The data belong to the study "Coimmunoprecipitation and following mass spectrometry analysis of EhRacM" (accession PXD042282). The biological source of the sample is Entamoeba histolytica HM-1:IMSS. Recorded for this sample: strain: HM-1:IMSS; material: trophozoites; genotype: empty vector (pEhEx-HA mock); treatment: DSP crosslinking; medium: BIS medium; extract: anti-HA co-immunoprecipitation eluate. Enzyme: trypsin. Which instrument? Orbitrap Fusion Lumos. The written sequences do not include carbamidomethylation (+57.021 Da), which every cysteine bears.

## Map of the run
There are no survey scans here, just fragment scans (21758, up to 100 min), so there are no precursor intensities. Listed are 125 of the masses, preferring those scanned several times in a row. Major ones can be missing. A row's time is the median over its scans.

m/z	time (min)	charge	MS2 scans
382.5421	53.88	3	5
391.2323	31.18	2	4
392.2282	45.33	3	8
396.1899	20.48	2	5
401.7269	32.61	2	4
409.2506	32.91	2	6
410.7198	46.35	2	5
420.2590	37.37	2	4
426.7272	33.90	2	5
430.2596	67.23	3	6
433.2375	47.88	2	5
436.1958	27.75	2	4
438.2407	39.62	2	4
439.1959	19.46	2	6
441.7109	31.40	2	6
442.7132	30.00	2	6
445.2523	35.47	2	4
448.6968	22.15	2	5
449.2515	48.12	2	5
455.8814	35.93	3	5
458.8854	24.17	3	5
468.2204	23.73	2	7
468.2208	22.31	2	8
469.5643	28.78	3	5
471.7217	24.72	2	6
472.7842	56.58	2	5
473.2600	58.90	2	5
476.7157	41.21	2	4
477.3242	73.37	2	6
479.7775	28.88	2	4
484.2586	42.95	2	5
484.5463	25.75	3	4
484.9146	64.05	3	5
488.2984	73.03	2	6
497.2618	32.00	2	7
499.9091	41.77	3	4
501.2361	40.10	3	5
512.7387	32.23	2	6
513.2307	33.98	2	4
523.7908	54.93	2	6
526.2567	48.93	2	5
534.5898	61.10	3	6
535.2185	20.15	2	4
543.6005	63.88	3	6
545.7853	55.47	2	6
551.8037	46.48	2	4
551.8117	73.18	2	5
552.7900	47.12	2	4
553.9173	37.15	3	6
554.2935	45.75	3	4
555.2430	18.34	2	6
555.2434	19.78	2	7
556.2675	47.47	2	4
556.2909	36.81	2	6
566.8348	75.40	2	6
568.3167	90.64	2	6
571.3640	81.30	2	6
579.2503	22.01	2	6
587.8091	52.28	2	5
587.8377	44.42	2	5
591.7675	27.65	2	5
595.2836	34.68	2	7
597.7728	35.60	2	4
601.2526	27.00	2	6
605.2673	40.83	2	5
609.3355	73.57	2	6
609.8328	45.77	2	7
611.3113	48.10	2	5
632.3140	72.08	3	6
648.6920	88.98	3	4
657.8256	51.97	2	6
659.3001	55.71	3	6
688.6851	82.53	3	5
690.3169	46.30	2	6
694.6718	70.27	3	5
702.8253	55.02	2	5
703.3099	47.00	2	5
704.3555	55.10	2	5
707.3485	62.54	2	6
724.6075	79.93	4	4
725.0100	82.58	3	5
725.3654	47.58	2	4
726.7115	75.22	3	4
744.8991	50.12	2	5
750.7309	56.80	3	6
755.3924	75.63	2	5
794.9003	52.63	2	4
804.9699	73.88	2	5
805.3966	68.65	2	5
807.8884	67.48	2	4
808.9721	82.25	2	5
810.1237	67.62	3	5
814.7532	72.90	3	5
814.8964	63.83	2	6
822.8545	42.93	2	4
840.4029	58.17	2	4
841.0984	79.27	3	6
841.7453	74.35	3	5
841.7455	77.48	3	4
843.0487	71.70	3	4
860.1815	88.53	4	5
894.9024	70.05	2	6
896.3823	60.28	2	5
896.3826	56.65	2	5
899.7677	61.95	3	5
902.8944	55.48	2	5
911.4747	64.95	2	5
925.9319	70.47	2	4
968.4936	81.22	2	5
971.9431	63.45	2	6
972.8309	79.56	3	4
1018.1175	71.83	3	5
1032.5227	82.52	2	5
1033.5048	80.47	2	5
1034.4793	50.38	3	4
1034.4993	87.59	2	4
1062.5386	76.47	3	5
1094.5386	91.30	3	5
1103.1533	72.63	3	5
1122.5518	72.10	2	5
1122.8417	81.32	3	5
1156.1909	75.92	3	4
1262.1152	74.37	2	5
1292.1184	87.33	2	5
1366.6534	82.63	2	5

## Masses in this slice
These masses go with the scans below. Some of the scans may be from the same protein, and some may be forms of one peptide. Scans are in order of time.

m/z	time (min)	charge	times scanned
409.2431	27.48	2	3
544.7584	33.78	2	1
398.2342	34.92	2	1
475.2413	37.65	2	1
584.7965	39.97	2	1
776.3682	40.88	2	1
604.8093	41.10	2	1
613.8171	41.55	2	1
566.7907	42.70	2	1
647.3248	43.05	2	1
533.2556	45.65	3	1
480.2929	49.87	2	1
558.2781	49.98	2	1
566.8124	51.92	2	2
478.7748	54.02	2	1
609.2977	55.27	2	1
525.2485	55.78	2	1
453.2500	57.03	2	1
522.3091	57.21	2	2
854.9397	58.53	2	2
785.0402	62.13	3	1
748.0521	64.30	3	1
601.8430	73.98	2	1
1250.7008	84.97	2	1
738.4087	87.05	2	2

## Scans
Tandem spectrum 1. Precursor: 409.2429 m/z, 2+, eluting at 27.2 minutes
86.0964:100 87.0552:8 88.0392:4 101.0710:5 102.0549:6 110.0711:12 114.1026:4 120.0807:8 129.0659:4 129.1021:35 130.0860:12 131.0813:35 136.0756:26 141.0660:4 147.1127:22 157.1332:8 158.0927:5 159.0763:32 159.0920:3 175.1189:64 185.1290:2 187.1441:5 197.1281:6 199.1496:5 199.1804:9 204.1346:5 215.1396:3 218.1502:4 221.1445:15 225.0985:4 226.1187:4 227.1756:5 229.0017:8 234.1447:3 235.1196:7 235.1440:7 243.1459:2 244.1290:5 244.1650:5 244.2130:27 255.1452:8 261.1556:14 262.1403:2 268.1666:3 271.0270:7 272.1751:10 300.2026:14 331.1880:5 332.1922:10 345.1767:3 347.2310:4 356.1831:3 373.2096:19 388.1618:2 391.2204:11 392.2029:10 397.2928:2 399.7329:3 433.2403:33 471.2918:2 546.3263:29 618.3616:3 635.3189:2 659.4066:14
Proposed peptide: SAIITANK
Probability correct: 0.99
Other candidates: none
Source protein: Serine-threonine-isoleucine rich protein (EHI_098510, C4LXD1)
Peak identities: {"y1": 147.1127, "y2": 261.1556, "y3": 332.1922, "y4": 433.2403, "y5": 546.3263, "y6": 659.4066, "b2": 159.0763, "y1-18": 129.1021, "y1-17": 130.0860, "y2-18": 243.1459, "y2-17": 244.1290, "b2-18": 141.0660, "a2": 131.0813, "a3": 244.1650, "int(AI-28)": 157.1332, "int(AI)": 185.1290, "int(IT-28)": 187.1441, "int(IT-18)": 197.1281, "int(II-28)": 199.1804, "int(IT)": 215.1396, "int(II)": 227.1756, "imm L/I": 86.0964, "imm N": 87.0552}

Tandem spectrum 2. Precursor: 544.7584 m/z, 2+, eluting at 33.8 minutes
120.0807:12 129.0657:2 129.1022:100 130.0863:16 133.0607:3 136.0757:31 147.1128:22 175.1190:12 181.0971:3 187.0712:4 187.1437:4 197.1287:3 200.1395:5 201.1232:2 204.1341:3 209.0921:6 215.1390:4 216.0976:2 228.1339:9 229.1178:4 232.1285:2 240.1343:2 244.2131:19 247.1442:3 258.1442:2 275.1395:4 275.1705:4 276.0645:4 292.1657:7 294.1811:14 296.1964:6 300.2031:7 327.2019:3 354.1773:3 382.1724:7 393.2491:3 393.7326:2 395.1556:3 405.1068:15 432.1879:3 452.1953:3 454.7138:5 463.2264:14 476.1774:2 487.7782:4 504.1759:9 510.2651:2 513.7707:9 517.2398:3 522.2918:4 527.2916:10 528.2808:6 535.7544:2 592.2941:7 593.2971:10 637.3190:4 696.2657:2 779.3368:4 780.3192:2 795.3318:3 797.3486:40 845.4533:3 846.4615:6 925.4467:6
Proposed peptide: YKCDEVFK
Probability correct: 0.99
Other candidates: none
Source protein: Serine-threonine-isoleucine rich protein (EHI_098510, C4LXD1)
Peak identities: {"y1": 147.1128, "y2": 294.1811, "y3": 393.2491, "y4": 522.2918, "y5": 637.3190, "y6": 797.3486, "y7": 925.4467, "y7(2+)": 463.2264, "b2": 292.1657, "b3": 452.1953, "b5": 696.2657, "b6": 795.3318, "y1-18": 129.1022, "y1-17": 130.0863, "y6-18": 779.3368, "y6-17": 780.3192, "y7-17(2+)": 454.7138, "b2-17": 275.1395, "prec-18(2+)": 535.7544, "int(CDE)": 405.1068, "int(CDEV)": 504.1759, "imm F": 120.0807, "imm Y": 136.0757}

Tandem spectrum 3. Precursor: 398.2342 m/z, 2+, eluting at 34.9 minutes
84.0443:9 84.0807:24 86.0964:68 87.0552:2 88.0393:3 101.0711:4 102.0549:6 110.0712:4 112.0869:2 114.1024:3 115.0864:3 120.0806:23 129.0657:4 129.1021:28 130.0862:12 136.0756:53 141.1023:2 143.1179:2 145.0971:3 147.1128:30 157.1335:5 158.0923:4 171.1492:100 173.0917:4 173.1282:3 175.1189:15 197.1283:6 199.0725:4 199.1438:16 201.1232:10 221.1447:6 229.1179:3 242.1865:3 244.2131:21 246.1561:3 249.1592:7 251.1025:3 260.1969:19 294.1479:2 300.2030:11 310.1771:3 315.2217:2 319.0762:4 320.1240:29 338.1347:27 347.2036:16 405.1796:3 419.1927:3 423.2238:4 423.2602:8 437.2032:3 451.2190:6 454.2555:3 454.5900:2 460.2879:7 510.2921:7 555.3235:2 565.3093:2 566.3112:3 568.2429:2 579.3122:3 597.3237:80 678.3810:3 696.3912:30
Proposed peptide: VVSSYIK
Probability correct: 0.99
Other candidates: none
Source protein: Serine-threonine-isoleucine rich protein (EHI_098510, C4LXD1)
Peak identities: {"y1": 147.1128, "y2": 260.1969, "y3": 423.2602, "y4": 510.2921, "y5": 597.3237, "y6": 696.3912, "b2": 199.1438, "y1-18": 129.1021, "y1-17": 130.0862, "y2-18": 242.1865, "y5-18": 579.3122, "y6-18": 678.3810, "a2": 171.1492, "int(SY)": 251.1025, "int(SSY-18)": 320.1240, "int(SSY)": 338.1347, "int(VSSY)": 437.2032, "int(SSYI)": 451.2190, "imm K-17": 84.0807, "imm L/I": 86.0964, "imm Y": 136.0756}
Probably co-isolated: M[+15.9949]KEYYITAR [z=3] - y1 175.1189, y2 246.1561, y3 347.2036, b3 405.1796, y4 460.2879, b4 568.2429

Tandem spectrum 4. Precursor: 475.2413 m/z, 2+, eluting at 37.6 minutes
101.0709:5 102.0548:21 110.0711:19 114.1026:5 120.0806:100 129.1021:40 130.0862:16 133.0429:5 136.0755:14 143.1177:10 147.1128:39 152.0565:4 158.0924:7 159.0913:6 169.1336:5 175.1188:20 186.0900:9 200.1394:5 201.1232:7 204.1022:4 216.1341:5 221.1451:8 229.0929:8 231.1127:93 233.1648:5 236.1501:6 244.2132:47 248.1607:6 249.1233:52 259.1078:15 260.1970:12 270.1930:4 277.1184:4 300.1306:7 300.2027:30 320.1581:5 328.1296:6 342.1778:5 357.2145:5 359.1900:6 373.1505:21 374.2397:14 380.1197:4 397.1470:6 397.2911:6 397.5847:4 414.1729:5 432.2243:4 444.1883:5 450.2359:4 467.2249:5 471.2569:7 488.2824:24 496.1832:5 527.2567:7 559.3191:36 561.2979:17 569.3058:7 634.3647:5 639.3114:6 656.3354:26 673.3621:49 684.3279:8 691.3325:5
Proposed peptide: EFNANNLK
Probability correct: 0.99
Other candidates: none
Source protein: Serine-threonine-isoleucine rich protein (EHI_098510, C4LXD1)
Peak identities: {"y1": 147.1128, "y2": 260.1970, "y3": 374.2397, "y4": 488.2824, "y5": 559.3191, "y6": 673.3621, "b2": 277.1184, "y1-18": 129.1021, "y1-17": 130.0862, "y3-17": 357.2145, "y4-17": 471.2569, "y6-17": 656.3354, "b2-18": 259.1078, "b3-18": 373.1505, "b4-18": 444.1883, "a1": 102.0548, "a2": 249.1233, "int(NN)": 229.0929, "int(NAN)": 300.1306, "int(NNL)": 342.1778, "int(NANN)": 414.1729, "imm F": 120.0806}

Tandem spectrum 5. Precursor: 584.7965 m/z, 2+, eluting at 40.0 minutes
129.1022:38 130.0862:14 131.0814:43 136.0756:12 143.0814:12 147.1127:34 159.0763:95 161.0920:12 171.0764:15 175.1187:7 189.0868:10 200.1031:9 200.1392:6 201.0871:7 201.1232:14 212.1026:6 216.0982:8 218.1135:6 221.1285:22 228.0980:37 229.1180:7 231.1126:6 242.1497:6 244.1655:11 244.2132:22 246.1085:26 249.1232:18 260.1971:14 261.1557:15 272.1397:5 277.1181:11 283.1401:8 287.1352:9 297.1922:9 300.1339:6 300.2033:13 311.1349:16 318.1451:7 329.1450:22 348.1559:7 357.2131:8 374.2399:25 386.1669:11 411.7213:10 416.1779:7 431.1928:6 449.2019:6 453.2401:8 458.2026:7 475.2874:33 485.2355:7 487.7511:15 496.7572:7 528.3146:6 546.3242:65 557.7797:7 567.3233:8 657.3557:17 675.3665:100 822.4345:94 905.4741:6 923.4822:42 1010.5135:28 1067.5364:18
Proposed peptide: TGSTFEATNIK
Probability correct: 0.99
Other candidates: none
Source protein: Serine-threonine-isoleucine rich protein (EHI_098510, C4LXD1)
Peak identities: {"y1": 147.1127, "y2": 260.1971, "y3": 374.2399, "y4": 475.2874, "y5": 546.3242, "y6": 675.3665, "y7": 822.4345, "y7(2+)": 411.7213, "y8": 923.4822, "y9": 1010.5135, "y10": 1067.5364, "b2": 159.0763, "b3": 246.1085, "y1-18": 129.1022, "y1-17": 130.0862, "y3-17": 357.2131, "y5-18": 528.3146, "y6-18": 657.3557, "y8-18": 905.4741, "y8-18(2+)": 453.2401, "y9-18(2+)": 496.7572, "b3-18": 228.0980, "b4-18": 329.1450, "a2": 131.0814, "a3": 218.1135, "int(ST-28)": 161.0920, "int(ST-18)": 171.0764, "int(ST)": 189.0868, "int(EA)": 201.0871, "int(TN)": 216.0982, "int(TF-28)": 221.1285, "int(TF-18)": 231.1126, "int(TF)": 249.1232, "int(FE)": 277.1181, "int(ATN)": 287.1352, "int(FEA)": 348.1559, "int(EATN)": 416.1779, "int(TFEA)": 449.2019}

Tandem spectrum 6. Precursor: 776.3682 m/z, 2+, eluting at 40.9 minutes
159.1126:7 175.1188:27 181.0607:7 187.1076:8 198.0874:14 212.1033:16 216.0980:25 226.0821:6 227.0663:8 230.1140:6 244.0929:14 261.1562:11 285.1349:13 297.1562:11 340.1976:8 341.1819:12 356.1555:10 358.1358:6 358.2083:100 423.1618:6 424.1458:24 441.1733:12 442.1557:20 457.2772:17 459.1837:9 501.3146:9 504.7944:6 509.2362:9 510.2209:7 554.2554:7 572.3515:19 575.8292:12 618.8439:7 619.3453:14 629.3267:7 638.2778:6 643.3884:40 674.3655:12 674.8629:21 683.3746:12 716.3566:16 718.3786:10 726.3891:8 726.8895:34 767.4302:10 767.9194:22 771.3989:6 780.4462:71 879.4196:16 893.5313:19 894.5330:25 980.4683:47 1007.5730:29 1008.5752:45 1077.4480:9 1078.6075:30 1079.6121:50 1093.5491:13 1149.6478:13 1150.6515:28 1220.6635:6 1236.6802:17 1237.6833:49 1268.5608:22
Proposed peptide: QDNTITYSGDVPNK
Probability correct: 0.99
Other candidates: none
Source protein: Serine-threonine-isoleucine rich protein (EHI_098510, C4LXD1)
Peak identities: {"y2": 261.1562, "y3": 358.2083, "y4": 457.2772, "y6": 629.3267, "y7": 716.3566, "y8": 879.4196, "y9": 980.4683, "y10": 1093.5491, "b2": 244.0929, "b3": 358.1358, "b4": 459.1837, "y3-18": 340.1976, "y3-17": 341.1819, "b2-18": 226.0821, "b2-17": 227.0663, "b4-18": 441.1733, "b4-17": 442.1557, "b5-18": 554.2554, "b10-18": 1077.4480, "a2": 216.0980}
Probably co-isolated: VSQSAANIHAANLVR [z=2] - y1 175.1188, b2 187.1076, y4 501.3146, y5 572.3515, y6 643.3884, b8 771.3989, y7 780.4462, y8 893.5313, y9 1007.5730, y10 1078.6075, y11 1149.6478, y12 1236.6802

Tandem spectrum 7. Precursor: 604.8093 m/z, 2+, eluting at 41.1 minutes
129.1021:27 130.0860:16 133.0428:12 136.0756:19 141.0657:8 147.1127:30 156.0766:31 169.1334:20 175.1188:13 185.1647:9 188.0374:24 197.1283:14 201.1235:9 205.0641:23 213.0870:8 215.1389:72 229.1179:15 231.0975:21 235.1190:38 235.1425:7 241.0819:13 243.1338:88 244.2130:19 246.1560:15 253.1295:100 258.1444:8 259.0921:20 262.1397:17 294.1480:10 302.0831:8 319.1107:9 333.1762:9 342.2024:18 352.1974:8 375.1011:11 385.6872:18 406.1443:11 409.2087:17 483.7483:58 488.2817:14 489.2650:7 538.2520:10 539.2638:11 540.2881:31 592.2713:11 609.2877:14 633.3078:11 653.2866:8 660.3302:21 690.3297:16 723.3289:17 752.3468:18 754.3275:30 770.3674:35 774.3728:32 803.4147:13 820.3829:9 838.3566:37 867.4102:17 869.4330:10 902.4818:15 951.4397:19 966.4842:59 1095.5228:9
Proposed peptide: IEVITTEEM[+15.9949]K
Probability correct: 0.99
Other candidates: none
Source protein: Serine-threonine-isoleucine rich protein (EHI_098510, C4LXD1)
Peak identities: {"y1": 147.1127, "y2": 294.1480, "y5": 653.2866, "y6": 754.3275, "y7": 867.4102, "y8": 966.4842, "y8(2+)": 483.7483, "y9": 1095.5228, "b2": 243.1338, "b3": 342.2024, "y1-18": 129.1021, "y1-17": 130.0860, "y6-64": 690.3297, "y7-64": 803.4147, "y8-64": 902.4818, "y9-18(2+)": 539.2638, "a2": 215.1389}
Probably co-isolated: EEIDNAEFDK [z=2] - b2 259.0921, y2 262.1397, y3 409.2087, y4 538.2520, y5 609.2877, y6 723.3289, y7 838.3566, y8 951.4397

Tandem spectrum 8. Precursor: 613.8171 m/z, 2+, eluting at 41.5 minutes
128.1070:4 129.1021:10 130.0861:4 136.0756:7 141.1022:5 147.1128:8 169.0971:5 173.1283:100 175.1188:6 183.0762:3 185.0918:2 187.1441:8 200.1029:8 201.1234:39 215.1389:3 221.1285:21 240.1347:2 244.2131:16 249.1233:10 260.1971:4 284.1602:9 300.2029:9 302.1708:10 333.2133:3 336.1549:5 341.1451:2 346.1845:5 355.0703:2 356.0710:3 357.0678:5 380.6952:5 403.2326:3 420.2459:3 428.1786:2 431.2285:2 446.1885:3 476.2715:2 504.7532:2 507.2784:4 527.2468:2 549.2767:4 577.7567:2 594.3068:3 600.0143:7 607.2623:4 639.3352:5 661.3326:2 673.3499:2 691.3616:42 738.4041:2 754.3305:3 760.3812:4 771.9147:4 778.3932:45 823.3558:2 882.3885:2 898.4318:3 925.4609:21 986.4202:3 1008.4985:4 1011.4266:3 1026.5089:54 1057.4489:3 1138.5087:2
Proposed peptide: TVTFSPSSSSVK
Probability correct: 0.99
Other candidates: none
Source protein: Serine-threonine-isoleucine rich protein (EHI_098510, C4LXD1)
Peak identities: {"y1": 147.1128, "y3": 333.2133, "y4": 420.2459, "y5": 507.2784, "y6": 594.3068, "y7": 691.3616, "y7(2+)": 346.1845, "y8": 778.3932, "y9": 925.4609, "y10": 1026.5089, "b2": 201.1234, "b3": 302.1708, "y1-18": 129.1021, "y1-17": 130.0861, "y7-18": 673.3499, "y8-18": 760.3812, "y8-18(2+)": 380.6952, "y10-18": 1008.4985, "y10-18(2+)": 504.7532, "b3-18": 284.1602, "b4-18": 431.2285, "a2": 173.1283, "int(SP)": 185.0918, "int(TF-28)": 221.1285, "int(TF)": 249.1233, "int(TFS)": 336.1549, "int(PSSSS)": 446.1885}
Probably co-isolated: AQECVYSEIK [z=2] - b2 200.1029, y2 260.1971, y4 476.2715, y5 639.3352, y6 738.4041, y7 898.4318

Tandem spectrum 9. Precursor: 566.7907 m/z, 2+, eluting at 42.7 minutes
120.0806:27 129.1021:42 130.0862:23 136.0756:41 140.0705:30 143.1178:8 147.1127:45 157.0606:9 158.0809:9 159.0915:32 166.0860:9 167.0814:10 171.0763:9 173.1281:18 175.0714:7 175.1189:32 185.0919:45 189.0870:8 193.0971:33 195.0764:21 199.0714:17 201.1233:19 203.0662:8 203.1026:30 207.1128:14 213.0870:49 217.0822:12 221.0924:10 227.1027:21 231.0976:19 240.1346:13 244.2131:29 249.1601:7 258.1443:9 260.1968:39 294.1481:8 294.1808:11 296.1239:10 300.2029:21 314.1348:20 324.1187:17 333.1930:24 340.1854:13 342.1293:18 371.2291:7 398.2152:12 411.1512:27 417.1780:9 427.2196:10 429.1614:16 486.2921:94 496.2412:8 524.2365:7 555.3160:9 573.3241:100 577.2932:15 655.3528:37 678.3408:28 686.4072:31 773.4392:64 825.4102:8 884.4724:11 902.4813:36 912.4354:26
Proposed peptide: ETESLSPELK
Probability correct: 0.99
Other candidates: none
Source protein: Serine-threonine-isoleucine rich protein (EHI_098510, C4LXD1)
Peak identities: {"y1": 147.1127, "y2": 260.1968, "y4": 486.2921, "y5": 573.3241, "y6": 686.4072, "y7": 773.4392, "y8": 902.4813, "b2": 231.0976, "y1-18": 129.1021, "y1-17": 130.0862, "y3-18": 371.2291, "y5-18": 555.3160, "y8-18": 884.4724, "b2-18": 213.0870, "b3-18": 342.1293, "b4-18": 429.1614, "a2": 203.1026, "int(SP-18)": 167.0814, "int(SL-28)": 173.1281, "int(SP)": 185.0919, "int(ES-28)": 189.0870, "int(ES-18)": 199.0714, "int(SL)": 201.1233, "int(ES)": 217.0822, "int(PE)": 227.1027, "int(SPE-18)": 296.1239, "int(SPE)": 314.1348, "int(PEL)": 340.1854, "int(LSPE)": 427.2196}

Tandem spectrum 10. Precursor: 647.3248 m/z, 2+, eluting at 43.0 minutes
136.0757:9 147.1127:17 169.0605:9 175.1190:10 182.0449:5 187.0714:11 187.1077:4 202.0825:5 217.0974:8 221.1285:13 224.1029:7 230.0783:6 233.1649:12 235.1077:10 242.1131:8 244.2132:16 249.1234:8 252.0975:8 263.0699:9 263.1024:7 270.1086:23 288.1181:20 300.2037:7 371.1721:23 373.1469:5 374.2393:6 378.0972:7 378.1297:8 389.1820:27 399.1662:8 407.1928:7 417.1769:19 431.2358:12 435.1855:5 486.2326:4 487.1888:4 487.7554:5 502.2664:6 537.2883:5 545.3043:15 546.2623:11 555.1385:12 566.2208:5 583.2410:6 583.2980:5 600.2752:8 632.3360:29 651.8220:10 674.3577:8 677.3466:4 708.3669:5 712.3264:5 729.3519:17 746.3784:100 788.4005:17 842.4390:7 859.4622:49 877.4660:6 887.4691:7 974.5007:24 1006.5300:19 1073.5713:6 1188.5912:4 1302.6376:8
Proposed peptide: EGTFINSGNNIK
Probability correct: 0.99
Other candidates: none
Source protein: a variant or close relative of Serine-threonine-isoleucine rich protein (EHI_098510, C4LXD1)
Peak identities: {"y1": 147.1127, "y3": 374.2393, "y5": 545.3043, "y6": 632.3360, "y7": 746.3784, "y8": 859.4622, "y9": 1006.5300, "b2": 187.0714, "b3": 288.1181, "b4": 435.1855, "y7-17": 729.3519, "y8-17": 842.4390, "b2-18": 169.0605, "b3-18": 270.1086, "b4-18": 417.1769, "a4": 407.1928, "int(NS)": 202.0825, "int(TF-28)": 221.1285, "int(TF)": 249.1234, "int(NSGN)": 373.1469}
Probably co-isolated: FDDM[+15.9949]INDVSVNKDQQR [z=3] - y1 175.1190, b2 263.1024, b3 378.1297, y3 431.2358, y4 546.2623, y5 674.3577, y6 788.4005, y7 887.4691, y8 974.5007, y9 1073.5713, y10 1188.5912, y11 1302.6376

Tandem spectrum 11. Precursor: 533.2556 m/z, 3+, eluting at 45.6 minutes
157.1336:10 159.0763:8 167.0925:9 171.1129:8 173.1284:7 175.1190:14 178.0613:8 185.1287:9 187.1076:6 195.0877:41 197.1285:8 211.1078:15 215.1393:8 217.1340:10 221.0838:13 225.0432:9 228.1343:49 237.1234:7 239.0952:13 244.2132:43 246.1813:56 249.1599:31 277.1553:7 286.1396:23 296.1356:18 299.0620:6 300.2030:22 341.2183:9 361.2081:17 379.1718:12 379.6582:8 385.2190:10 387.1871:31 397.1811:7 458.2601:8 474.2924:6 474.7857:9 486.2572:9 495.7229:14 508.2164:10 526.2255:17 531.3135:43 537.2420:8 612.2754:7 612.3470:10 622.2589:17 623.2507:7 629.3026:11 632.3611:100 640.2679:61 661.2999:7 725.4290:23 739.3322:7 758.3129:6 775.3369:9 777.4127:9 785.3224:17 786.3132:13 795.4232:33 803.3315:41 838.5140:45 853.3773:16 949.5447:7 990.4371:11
Proposed peptide: GHTTENYYTGLDVK
Probability correct: 0.99
Other candidates: none
Source protein: Serine-threonine-isoleucine rich protein (EHI_098510, C4LXD1)
Peak identities: {"y2": 246.1813, "y3": 361.2081, "y4": 474.2924, "y5": 531.3135, "y6": 632.3611, "y7": 795.4232, "b2": 195.0877, "b3": 296.1356, "b4": 397.1811, "b5": 526.2255, "b6": 640.2679, "b7": 803.3315, "y7-18": 777.4127, "b4-18": 379.1718, "b5-18": 508.2164, "b6-18": 622.2589, "b7-18": 785.3224, "a2": 167.0925, "a6": 612.2754, "a7": 775.3369, "int(TG)": 159.0763, "int(GL)": 171.1129, "int(GLD)": 286.1396, "int(TGLD)": 387.1871}

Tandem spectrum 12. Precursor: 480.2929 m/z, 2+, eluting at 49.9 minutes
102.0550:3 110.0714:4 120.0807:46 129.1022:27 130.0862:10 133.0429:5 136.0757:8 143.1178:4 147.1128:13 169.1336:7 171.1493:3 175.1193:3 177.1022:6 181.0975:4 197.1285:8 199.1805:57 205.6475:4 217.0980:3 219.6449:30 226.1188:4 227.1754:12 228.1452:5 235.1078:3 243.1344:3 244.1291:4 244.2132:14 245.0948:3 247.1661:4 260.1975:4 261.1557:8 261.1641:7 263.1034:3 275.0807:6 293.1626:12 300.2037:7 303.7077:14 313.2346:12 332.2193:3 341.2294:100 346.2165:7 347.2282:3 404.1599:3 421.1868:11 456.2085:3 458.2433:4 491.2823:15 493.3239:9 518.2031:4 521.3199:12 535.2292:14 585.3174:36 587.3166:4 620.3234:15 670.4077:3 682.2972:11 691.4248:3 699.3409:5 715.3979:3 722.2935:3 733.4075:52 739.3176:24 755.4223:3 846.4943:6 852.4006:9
Proposed peptide: LILEGSSIK
Probability correct: 0.99
Other candidates: none
Source protein: Serine-threonine-isoleucine rich protein (EHI_098510, C4LXD1)
Peak identities: {"y1": 147.1128, "y2": 260.1975, "y3": 347.2282, "y5": 491.2823, "y6": 620.3234, "y7": 733.4075, "y8": 846.4943, "b2": 227.1754, "y1-18": 129.1022, "y1-17": 130.0862, "y7-18": 715.3979, "a2": 199.1805, "imm E": 102.0550}

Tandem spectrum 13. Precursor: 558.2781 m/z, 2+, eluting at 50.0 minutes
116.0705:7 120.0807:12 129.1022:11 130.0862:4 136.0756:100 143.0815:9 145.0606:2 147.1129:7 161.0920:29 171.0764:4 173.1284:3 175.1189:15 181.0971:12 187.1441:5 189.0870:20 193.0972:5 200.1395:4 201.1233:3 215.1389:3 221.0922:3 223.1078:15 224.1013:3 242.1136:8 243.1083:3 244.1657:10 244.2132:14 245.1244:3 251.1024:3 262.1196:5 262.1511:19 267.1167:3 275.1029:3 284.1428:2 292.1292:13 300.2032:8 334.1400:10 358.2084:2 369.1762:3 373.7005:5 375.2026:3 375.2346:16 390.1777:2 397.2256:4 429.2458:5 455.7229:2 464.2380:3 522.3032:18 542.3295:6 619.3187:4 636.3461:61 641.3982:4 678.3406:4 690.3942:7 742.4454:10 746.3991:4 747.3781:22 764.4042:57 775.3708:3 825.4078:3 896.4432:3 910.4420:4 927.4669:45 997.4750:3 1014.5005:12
Proposed peptide: TSYQNFISR
Probability correct: 0.99
Other candidates: none
Source protein: Serine-threonine-isoleucine rich protein (EHI_098510, C4LXD1)
Peak identities: {"y1": 175.1189, "y2": 262.1511, "y3": 375.2346, "y4": 522.3032, "y5": 636.3461, "y6": 764.4042, "y7": 927.4669, "y7(2+)": 464.2380, "y8": 1014.5005, "b2": 189.0870, "y2-17": 245.1244, "y3-17": 358.2084, "y5-17": 619.3187, "y6-18": 746.3991, "y6-17": 747.3781, "y6-18(2+)": 373.7005, "y7-17": 910.4420, "y7-17(2+)": 455.7229, "y8-17": 997.4750, "b2-18": 171.0764, "b3-18": 334.1400, "a2": 161.0920, "int(IS-28)": 173.1284, "int(IS)": 201.1233, "int(SY-28)": 223.1078, "int(QN)": 243.1083, "int(SY)": 251.1024, "int(NF)": 262.1196, "int(YQ)": 292.1292, "int(NFI)": 375.2026, "int(QNF)": 390.1777, "imm F": 120.0807, "imm Y": 136.0756}

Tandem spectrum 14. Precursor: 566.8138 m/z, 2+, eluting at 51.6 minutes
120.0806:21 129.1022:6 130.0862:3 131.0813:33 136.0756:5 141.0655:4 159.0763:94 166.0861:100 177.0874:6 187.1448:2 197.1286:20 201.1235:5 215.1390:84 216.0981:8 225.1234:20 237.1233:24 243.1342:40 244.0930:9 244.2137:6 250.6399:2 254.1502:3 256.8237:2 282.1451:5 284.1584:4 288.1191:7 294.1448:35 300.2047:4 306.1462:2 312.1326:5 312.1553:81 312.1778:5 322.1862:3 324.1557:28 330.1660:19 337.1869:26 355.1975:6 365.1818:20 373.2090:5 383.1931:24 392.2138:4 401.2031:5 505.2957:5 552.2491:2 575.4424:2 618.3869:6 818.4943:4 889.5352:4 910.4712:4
Proposed peptide: NEASIILGTSK
Probability correct: 0.90
Other candidates: none
Source protein: Serine-threonine-isoleucine rich protein (EHI_098510, C4LXD1)
Peak identities: {"y4": 392.2138, "y5": 505.2957, "y6": 618.3869, "y8": 818.4943, "y9": 889.5352, "b2": 244.0930, "y1-18": 129.1022, "y1-17": 130.0862, "a2": 216.0981}

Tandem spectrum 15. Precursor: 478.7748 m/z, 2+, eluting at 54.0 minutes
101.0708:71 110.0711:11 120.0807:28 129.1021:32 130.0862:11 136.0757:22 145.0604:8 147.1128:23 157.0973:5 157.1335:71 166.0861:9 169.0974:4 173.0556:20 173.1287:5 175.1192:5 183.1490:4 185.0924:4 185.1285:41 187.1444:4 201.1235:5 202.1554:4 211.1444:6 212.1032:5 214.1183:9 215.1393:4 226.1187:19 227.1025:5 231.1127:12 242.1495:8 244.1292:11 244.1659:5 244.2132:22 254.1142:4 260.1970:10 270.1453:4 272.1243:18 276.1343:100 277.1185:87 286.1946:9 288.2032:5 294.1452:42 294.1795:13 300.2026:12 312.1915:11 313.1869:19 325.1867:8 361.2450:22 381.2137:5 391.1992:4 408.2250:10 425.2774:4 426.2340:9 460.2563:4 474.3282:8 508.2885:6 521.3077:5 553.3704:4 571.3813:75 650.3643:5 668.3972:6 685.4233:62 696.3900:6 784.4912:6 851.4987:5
Proposed peptide: DGVNPLTLK
Probability correct: 0.99
Other candidates: none
Source protein: Serine-threonine-isoleucine rich protein (EHI_098510, C4LXD1)
Peak identities: {"y1": 147.1128, "y2": 260.1970, "y3": 361.2450, "y4": 474.3282, "y5": 571.3813, "y5(2+)": 286.1946, "y6": 685.4233, "y7": 784.4912, "b2": 173.0556, "b3": 272.1243, "y1-18": 129.1021, "y1-17": 130.0862, "y5-18": 553.3704, "y6-17": 668.3972, "b3-18": 254.1142, "a2": 145.0604, "a3": 244.1292, "int(PLT-18)": 294.1795, "int(PLT)": 312.1915, "int(NPL)": 325.1867, "int(PLTL)": 425.2774, "int(NPLT)": 426.2340}

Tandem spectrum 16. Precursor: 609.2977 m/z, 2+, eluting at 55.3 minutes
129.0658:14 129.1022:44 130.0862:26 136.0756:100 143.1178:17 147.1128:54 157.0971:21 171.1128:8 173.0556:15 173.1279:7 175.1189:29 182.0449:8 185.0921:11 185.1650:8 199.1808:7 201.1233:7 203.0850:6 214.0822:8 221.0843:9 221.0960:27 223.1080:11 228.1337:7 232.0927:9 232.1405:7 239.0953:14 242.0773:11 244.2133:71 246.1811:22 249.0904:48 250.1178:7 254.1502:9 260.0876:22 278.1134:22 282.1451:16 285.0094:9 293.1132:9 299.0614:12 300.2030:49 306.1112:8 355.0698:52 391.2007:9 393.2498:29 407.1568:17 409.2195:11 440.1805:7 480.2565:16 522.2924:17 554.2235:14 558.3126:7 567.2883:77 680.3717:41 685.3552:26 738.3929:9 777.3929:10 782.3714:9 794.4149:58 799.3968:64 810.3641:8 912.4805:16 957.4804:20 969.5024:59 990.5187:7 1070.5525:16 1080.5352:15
Proposed peptide: M[+15.9949]TGINYEFVK
Probability correct: 0.99
Other candidates: none
Source protein: Serine-threonine-isoleucine rich protein (EHI_098510, C4LXD1)
Peak identities: {"y1": 147.1128, "y2": 246.1811, "y3": 393.2498, "y4": 522.2924, "y5": 685.3552, "y6": 799.3968, "y7": 912.4805, "y8": 969.5024, "y9": 1070.5525, "b2": 249.0904, "b3": 306.1112, "y1-18": 129.1022, "y1-17": 130.0862, "y6-17": 782.3714, "y6-18(2+)": 391.2007, "b2-64": 185.0921, "a2": 221.0960, "a3": 278.1134, "int(NYE)": 407.1568, "int(YEF)": 440.1805, "int(NYEF)": 554.2235, "imm Y": 136.0756}
Probably co-isolated: DGSYNLSASFR [z=2] - b2 173.0556, y1 175.1189, b3 260.0876, y3 409.2195, y4 480.2565, y5 567.2883, y6 680.3717, y7 794.4149, y8 957.4804

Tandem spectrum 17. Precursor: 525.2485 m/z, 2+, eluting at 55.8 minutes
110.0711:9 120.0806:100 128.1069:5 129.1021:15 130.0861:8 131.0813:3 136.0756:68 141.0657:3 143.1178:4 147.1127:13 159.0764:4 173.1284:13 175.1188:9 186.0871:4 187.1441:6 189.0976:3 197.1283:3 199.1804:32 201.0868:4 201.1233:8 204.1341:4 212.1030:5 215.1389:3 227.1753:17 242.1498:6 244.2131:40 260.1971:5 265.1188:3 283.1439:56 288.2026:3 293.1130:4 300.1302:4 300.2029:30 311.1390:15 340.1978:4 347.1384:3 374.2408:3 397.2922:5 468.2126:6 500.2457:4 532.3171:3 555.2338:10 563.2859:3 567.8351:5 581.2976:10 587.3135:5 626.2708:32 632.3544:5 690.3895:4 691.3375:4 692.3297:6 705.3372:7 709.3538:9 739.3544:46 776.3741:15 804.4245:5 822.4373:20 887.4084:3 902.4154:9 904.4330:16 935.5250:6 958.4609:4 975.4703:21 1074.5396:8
Proposed peptide: FYLACYGR
Probability correct: 0.99
Other candidates: none
Source protein: Serine-threonine-isoleucine rich protein (EHI_098510, C4LXD1)
Peak identities: {"y1": 175.1188, "y4": 555.2338, "y5": 626.2708, "y6": 739.3544, "y7": 902.4154, "b2": 311.1390, "a2": 283.1439, "imm F": 120.0806, "imm Y": 136.0756}

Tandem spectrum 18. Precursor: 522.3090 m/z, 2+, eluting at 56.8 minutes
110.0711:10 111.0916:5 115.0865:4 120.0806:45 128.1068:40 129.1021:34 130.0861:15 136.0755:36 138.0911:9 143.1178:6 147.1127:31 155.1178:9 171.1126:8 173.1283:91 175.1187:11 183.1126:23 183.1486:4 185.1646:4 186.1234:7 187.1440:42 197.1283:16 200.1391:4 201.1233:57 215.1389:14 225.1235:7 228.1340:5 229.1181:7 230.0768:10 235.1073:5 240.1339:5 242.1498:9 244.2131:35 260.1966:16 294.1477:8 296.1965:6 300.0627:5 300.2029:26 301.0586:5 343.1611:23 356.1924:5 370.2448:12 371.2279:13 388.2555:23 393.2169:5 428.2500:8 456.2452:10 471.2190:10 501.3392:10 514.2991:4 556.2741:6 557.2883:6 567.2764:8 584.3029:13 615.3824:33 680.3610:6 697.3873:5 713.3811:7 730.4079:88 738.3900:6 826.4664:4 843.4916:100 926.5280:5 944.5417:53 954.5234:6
Proposed peptide: VTLDNIQLK
Probability correct: 0.99
Other candidates: none
Source protein: Serine-threonine-isoleucine rich protein (EHI_098510, C4LXD1)
Peak identities: {"y1": 147.1127, "y2": 260.1966, "y3": 388.2555, "y4": 501.3392, "y5": 615.3824, "y6": 730.4079, "y7": 843.4916, "y8": 944.5417, "b2": 201.1233, "y1-18": 129.1021, "y1-17": 130.0861, "y3-18": 370.2448, "y3-17": 371.2279, "y6-17": 713.3811, "y7-17": 826.4664, "y8-18": 926.5280, "b2-18": 183.1126, "b3-18": 296.1965, "a2": 173.1283, "int(TL-28)": 187.1440, "int(TL-18)": 197.1283, "int(NI-28)": 200.1391, "int(TL)": 215.1389, "int(NI)": 228.1340, "int(LD)": 229.1181, "int(DN)": 230.0768, "int(IQ)": 242.1498, "int(LDN)": 343.1611, "int(NIQ)": 356.1924, "int(LDNI)": 456.2452, "int(DNIQ)": 471.2190}

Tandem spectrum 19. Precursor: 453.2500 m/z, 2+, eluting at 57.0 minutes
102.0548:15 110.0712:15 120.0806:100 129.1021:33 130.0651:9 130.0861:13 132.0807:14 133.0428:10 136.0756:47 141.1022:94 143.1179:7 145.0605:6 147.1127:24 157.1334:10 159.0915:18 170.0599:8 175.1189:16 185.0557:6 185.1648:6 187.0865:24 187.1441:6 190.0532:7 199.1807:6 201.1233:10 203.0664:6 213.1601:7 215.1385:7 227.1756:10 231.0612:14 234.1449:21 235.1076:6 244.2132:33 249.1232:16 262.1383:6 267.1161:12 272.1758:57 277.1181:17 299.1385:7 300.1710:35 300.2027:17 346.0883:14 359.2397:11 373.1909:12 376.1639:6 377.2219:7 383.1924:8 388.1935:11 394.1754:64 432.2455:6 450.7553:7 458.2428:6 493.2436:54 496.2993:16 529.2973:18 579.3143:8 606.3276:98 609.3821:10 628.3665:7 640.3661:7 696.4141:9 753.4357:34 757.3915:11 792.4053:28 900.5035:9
Proposed peptide: LWIVCSK
Probability correct: 0.99
Other candidates: none
Source protein: Serine-threonine-isoleucine rich protein (EHI_098510, C4LXD1)
Peak identities: {"y1": 147.1127, "y2": 234.1449, "y3": 394.1754, "y4": 493.2436, "y5": 606.3276, "y6": 792.4053, "b2": 300.1710, "y1-18": 129.1021, "y1-17": 130.0861, "y3-18": 376.1639, "y6-17(2+)": 388.1935, "a2": 272.1758, "int(IVC)": 373.1909, "imm C(cam)": 133.0428, "imm W": 159.0915}

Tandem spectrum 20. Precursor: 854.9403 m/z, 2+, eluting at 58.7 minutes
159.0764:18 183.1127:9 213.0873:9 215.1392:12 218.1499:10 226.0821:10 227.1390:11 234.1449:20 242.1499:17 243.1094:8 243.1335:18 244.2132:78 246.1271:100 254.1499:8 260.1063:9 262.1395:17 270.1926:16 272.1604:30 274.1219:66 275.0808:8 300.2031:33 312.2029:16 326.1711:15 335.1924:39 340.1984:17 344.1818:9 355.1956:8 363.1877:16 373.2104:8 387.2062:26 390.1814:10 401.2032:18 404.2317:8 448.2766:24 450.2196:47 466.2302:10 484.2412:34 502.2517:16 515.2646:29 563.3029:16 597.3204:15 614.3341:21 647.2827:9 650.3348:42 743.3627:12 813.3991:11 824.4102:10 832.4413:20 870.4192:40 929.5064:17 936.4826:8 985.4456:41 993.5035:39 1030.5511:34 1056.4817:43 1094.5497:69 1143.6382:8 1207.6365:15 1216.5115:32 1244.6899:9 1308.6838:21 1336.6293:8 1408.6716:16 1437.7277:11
Proposed peptide: SAIETITGNM[+15.9949]NIITSK
Probability correct: 0.99
Other candidates: none
Source protein: Serine-threonine-isoleucine rich protein (EHI_098510, C4LXD1)
Peak identities: {"y2": 234.1449, "y3": 335.1924, "y4": 448.2766, "y8": 936.4826, "y9": 993.5035, "y10": 1094.5497, "y11": 1207.6365, "y12": 1308.6838, "y13": 1437.7277, "b2": 159.0764, "b3": 272.1604, "b4": 401.2032, "b5": 502.2517, "y9-64": 929.5064, "y10-64": 1030.5511, "y11-64": 1143.6382, "y12-64": 1244.6899, "b3-18": 254.1499, "b5-18": 484.2412, "b6-18": 597.3204, "b9-17": 870.4192, "a4": 373.2104, "int(IET-18)": 326.1711, "int(IET)": 344.1818}
Probably co-isolated: CILQVENSCNQCADGYSLSTDK [z=3] - y2 262.1395, b2 274.1219, y3 363.1877, b3 387.2062, y4 450.2196, b4 515.2646, y5 563.3029, b5 614.3341, y6 650.3348, y7 813.3991, y9 985.4456, y10 1056.4817, y11 1216.5115

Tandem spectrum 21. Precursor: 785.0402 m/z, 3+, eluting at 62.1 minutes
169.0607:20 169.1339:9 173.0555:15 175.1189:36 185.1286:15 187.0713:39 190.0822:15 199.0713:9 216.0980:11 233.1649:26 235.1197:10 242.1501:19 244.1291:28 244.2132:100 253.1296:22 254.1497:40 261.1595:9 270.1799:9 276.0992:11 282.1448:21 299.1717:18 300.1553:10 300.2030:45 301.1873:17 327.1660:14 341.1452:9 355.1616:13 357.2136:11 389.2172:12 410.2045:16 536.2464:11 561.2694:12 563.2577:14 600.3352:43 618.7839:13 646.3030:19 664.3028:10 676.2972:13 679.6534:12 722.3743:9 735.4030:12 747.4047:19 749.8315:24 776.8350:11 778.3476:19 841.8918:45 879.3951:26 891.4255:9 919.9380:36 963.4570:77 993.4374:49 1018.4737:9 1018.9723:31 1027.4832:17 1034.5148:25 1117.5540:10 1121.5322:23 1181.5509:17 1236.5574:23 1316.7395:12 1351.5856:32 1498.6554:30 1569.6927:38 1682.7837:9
Proposed peptide: EGIQSGVIAFDDKNTNTSWDR
Probability correct: 0.99
Other candidates: none
Source protein: Serine-threonine-isoleucine rich protein (EHI_098510, C4LXD1)
Peak identities: {"y1": 175.1189, "y4": 563.2577, "y5": 664.3028, "y6": 778.3476, "y7": 879.3951, "y8": 993.4374, "y9": 1121.5322, "y9(2+)": 561.2694, "y10": 1236.5574, "y10(2+)": 618.7839, "y11": 1351.5856, "y11(2+)": 676.2972, "y12": 1498.6554, "y12(2+)": 749.8315, "y13": 1569.6927, "y14": 1682.7837, "y14(2+)": 841.8918, "y15(2+)": 891.4255, "y16(2+)": 919.9380, "y17(2+)": 963.4570, "y18(2+)": 1027.4832, "b2": 187.0713, "b3": 300.1553, "b11": 1117.5540, "y13-17(2+)": 776.8350, "y18-18(2+)": 1018.4737, "y18-17(2+)": 1018.9723, "b2-18": 169.0607, "b3-18": 282.1448, "b4-18": 410.2045, "int(IA)": 185.1286, "int(QS)": 216.0980, "int(IQ)": 242.1501, "int(DK)": 244.1291, "int(GVI)": 270.1799, "int(GIQ)": 299.1717, "int(SGVI)": 357.2136}

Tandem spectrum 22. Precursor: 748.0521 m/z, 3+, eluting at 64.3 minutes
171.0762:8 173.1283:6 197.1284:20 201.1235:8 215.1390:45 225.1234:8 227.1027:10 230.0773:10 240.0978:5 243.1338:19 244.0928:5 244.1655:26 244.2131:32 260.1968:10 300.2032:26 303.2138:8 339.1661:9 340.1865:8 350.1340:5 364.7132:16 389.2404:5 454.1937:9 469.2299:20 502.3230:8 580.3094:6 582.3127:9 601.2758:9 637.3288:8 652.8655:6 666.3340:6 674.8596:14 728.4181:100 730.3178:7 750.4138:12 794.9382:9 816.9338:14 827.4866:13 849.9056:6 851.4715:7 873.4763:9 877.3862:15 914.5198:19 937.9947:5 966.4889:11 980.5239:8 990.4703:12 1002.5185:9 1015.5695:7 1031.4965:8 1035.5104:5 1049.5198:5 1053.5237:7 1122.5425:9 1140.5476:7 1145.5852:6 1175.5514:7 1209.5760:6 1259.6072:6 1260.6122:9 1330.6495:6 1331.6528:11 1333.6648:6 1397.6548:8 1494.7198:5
Proposed peptide: LSEIHGITDSSSTSVPELELK
Probability correct: 0.99
Other candidates: none
Source protein: Serine-threonine-isoleucine rich protein (EHI_098510, C4LXD1)
Peak identities: {"y2": 260.1968, "y3": 389.2404, "y4": 502.3230, "y6": 728.4181, "y6(2+)": 364.7132, "y7": 827.4866, "y8": 914.5198, "y9": 1015.5695, "b2": 201.1235, "b5": 580.3094, "b6": 637.3288, "b7": 750.4138, "b9": 966.4889, "b10": 1053.5237, "b11": 1140.5476, "b10-18": 1035.5104, "b11-18": 1122.5425, "b12-18": 1209.5760, "b14-18": 1397.6548, "a2": 173.1283, "int(PEL)": 340.1865, "int(PELE)": 469.2299, "int(PELEL)": 582.3127}

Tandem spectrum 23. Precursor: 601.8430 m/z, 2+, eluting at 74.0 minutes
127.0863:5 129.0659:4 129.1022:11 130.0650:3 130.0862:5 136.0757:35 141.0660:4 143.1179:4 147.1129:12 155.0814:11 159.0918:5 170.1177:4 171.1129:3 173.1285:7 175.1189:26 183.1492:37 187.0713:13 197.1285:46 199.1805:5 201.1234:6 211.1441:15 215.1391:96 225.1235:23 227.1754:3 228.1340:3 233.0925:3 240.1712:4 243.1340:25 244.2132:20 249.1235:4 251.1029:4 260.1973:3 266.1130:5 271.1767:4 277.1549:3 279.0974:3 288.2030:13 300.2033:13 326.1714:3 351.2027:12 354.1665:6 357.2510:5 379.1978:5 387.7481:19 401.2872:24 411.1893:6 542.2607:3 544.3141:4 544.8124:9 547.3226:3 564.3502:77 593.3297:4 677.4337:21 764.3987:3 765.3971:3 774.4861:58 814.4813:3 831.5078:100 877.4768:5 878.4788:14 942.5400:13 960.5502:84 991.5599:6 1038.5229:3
Proposed peptide: ELEGPIYLLR
Probability correct: 0.99
Other candidates: none
Source protein: Serine-threonine-isoleucine rich protein (EHI_098510, C4LXD1)
Peak identities: {"y1": 175.1189, "y2": 288.2030, "y3": 401.2872, "y4": 564.3502, "y5": 677.4337, "y6": 774.4861, "y6(2+)": 387.7481, "y7": 831.5078, "y8": 960.5502, "b2": 243.1340, "y2-17": 271.1767, "y4-17": 547.3226, "y7-17": 814.4813, "y8-18": 942.5400, "b2-18": 225.1235, "b3-18": 354.1665, "b4-18": 411.1893, "a2": 215.1391, "prec-17(2+)": 593.3297, "int(GP-28)": 127.0863, "int(GP)": 155.0814, "int(PI-28)": 183.1492, "int(EG)": 187.0713, "int(LL-28)": 199.1805, "int(PI)": 211.1441, "int(LL)": 227.1754, "int(IY)": 277.1549, "imm Y": 136.0757}

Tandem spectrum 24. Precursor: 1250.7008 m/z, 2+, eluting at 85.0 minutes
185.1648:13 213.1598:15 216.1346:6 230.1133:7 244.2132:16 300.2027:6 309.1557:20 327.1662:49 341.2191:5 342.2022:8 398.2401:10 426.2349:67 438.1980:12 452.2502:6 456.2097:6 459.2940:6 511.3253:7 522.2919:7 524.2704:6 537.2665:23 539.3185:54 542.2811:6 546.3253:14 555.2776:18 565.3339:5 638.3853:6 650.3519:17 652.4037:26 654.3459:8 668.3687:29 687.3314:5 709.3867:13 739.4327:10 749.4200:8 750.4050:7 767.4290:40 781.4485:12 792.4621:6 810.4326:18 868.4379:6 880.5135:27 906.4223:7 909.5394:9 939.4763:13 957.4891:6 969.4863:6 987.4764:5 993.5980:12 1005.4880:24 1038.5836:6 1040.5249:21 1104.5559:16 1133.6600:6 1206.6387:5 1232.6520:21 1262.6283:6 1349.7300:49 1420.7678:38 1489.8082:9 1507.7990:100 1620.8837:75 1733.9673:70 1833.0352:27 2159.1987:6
Proposed peptide: LVEPTQVIISAVPITETYSNVVK
Probability correct: 0.99
Other candidates: none
Source protein: Serine-threonine-isoleucine rich protein (EHI_098510, C4LXD1)
Peak identities: {"y4": 459.2940, "y5": 546.3253, "y6": 709.3867, "y7": 810.4326, "y8": 939.4763, "y9": 1040.5249, "y12": 1349.7300, "y13": 1420.7678, "y14": 1507.7990, "y15": 1620.8837, "y16": 1733.9673, "y17": 1833.0352, "y20": 2159.1987, "b2": 213.1598, "b3": 342.2022, "b7": 767.4290, "b8": 880.5135, "b9": 993.5980, "y11-18": 1232.6520, "b5-18": 522.2919, "b6-18": 650.3519, "b7-18": 749.4200, "b7-17": 750.4050, "b11-18": 1133.6600, "a2": 185.1648, "a7": 739.4327, "int(TQ)": 230.1133, "int(PTQ-18)": 309.1557, "int(PTQ)": 327.1662, "int(QVI)": 341.2191, "int(PTQV)": 426.2349, "int(EPTQ)": 456.2097, "int(PTQVI)": 539.3185, "int(PITET)": 542.2811, "int(PTQVII)": 652.4037}

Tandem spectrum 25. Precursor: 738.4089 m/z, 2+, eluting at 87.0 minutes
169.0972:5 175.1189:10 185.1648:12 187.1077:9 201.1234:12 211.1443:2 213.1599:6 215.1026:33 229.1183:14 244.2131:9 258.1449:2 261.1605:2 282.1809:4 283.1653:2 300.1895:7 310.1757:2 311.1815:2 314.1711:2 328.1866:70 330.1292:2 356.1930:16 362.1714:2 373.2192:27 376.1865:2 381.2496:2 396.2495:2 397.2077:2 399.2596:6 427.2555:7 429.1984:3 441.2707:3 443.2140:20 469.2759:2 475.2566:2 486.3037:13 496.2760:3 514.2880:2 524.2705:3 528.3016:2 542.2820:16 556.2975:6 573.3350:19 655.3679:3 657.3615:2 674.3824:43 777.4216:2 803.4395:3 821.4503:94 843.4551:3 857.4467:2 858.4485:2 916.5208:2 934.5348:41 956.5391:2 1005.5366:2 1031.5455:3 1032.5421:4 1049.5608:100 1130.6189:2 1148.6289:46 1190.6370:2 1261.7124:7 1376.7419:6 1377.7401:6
Proposed peptide: VDIVDIFTSLPTR
Probability correct: 0.99
Other candidates: none
Source protein: Serine-threonine-isoleucine rich protein (EHI_098510, C4LXD1)
Peak identities: {"y1": 175.1189, "y3": 373.2192, "y4": 486.3037, "y5": 573.3350, "y6": 674.3824, "y7": 821.4503, "y8": 934.5348, "y9": 1049.5608, "y10": 1148.6289, "y11": 1261.7124, "y12": 1376.7419, "b2": 215.1026, "b3": 328.1866, "b4": 427.2555, "b5": 542.2820, "b6": 655.3679, "y3-17": 356.1930, "y4-17": 469.2759, "y6-17": 657.3615, "y7-18": 803.4395, "y8-18": 916.5208, "y9-18": 1031.5455, "y9-17": 1032.5421, "y10-18": 1130.6189, "b3-18": 310.1757, "b5-18": 524.2705, "a2": 187.1077, "a3": 300.1895, "a4": 399.2596, "a5": 514.2880, "int(IV-28)": 185.1648, "int(SL)": 201.1234, "int(LP)": 211.1443, "int(IV)": 213.1599, "int(DI)": 229.1183, "int(IF)": 261.1605, "int(DIF)": 376.1865, "int(IVDI)": 441.2707, "int(DIVD)": 443.2140, "int(VDIF)": 475.2566, "y12 iso1": 1377.7401}

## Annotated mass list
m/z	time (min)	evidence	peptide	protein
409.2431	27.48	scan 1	SAIITANK	Serine-threonine-isoleucine rich protein (C4LXD1)
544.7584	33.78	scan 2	YKCDEVFK	Serine-threonine-isoleucine rich protein (C4LXD1)
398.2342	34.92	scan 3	VVSSYIK	Serine-threonine-isoleucine rich protein (C4LXD1)
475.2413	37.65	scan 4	EFNANNLK	Serine-threonine-isoleucine rich protein (C4LXD1)
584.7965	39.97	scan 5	TGSTFEATNIK	Serine-threonine-isoleucine rich protein (C4LXD1)
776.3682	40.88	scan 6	QDNTITYSGDVPNK	Serine-threonine-isoleucine rich protein (C4LXD1)
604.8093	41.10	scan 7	IEVITTEEM[+15.9949]K	Serine-threonine-isoleucine rich protein (C4LXD1)
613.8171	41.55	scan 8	TVTFSPSSSSVK	Serine-threonine-isoleucine rich protein (C4LXD1)
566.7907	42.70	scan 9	ETESLSPELK	Serine-threonine-isoleucine rich protein (C4LXD1)
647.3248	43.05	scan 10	EGTFINSGNNIK	a variant or close relative of Serine-threonine-isoleucine rich protein (C4LXD1)
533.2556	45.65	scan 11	GHTTENYYTGLDVK	Serine-threonine-isoleucine rich protein (C4LXD1)
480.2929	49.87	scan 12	LILEGSSIK	Serine-threonine-isoleucine rich protein (C4LXD1)
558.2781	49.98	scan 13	TSYQNFISR	Serine-threonine-isoleucine rich protein (C4LXD1)
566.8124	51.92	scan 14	NEASIILGTSK	Serine-threonine-isoleucine rich protein (C4LXD1)
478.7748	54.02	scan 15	DGVNPLTLK	Serine-threonine-isoleucine rich protein (C4LXD1)
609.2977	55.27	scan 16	M[+15.9949]TGINYEFVK	Serine-threonine-isoleucine rich protein (C4LXD1)
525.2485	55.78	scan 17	FYLACYGR	Serine-threonine-isoleucine rich protein (C4LXD1)
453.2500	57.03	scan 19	LWIVCSK	Serine-threonine-isoleucine rich protein (C4LXD1)
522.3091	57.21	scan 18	VTLDNIQLK	Serine-threonine-isoleucine rich protein (C4LXD1)
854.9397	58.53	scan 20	SAIETITGNM[+15.9949]NIITSK	Serine-threonine-isoleucine rich protein (C4LXD1)
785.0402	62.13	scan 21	EGIQSGVIAFDDKNTNTSWDR	Serine-threonine-isoleucine rich protein (C4LXD1)
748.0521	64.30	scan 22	LSEIHGITDSSSTSVPELELK	Serine-threonine-isoleucine rich protein (C4LXD1)
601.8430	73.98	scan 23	ELEGPIYLLR	Serine-threonine-isoleucine rich protein (C4LXD1)
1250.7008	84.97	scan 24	LVEPTQVIISAVPITETYSNVVK	Serine-threonine-isoleucine rich protein (C4LXD1)
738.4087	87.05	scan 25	VDIVDIFTSLPTR	Serine-threonine-isoleucine rich protein (C4LXD1)

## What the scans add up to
- Scans 1, 2, 3, 4, 5, 6, 7, 8, 9, 10, 11, 12, 13, 14, 15, 16, 17, 18, 19, 20, 21, 22, 23, 24 and 25: 25 peptides of Serine-threonine-isoleucine rich protein (EHI_098510, C4LXD1) or of its close relatives.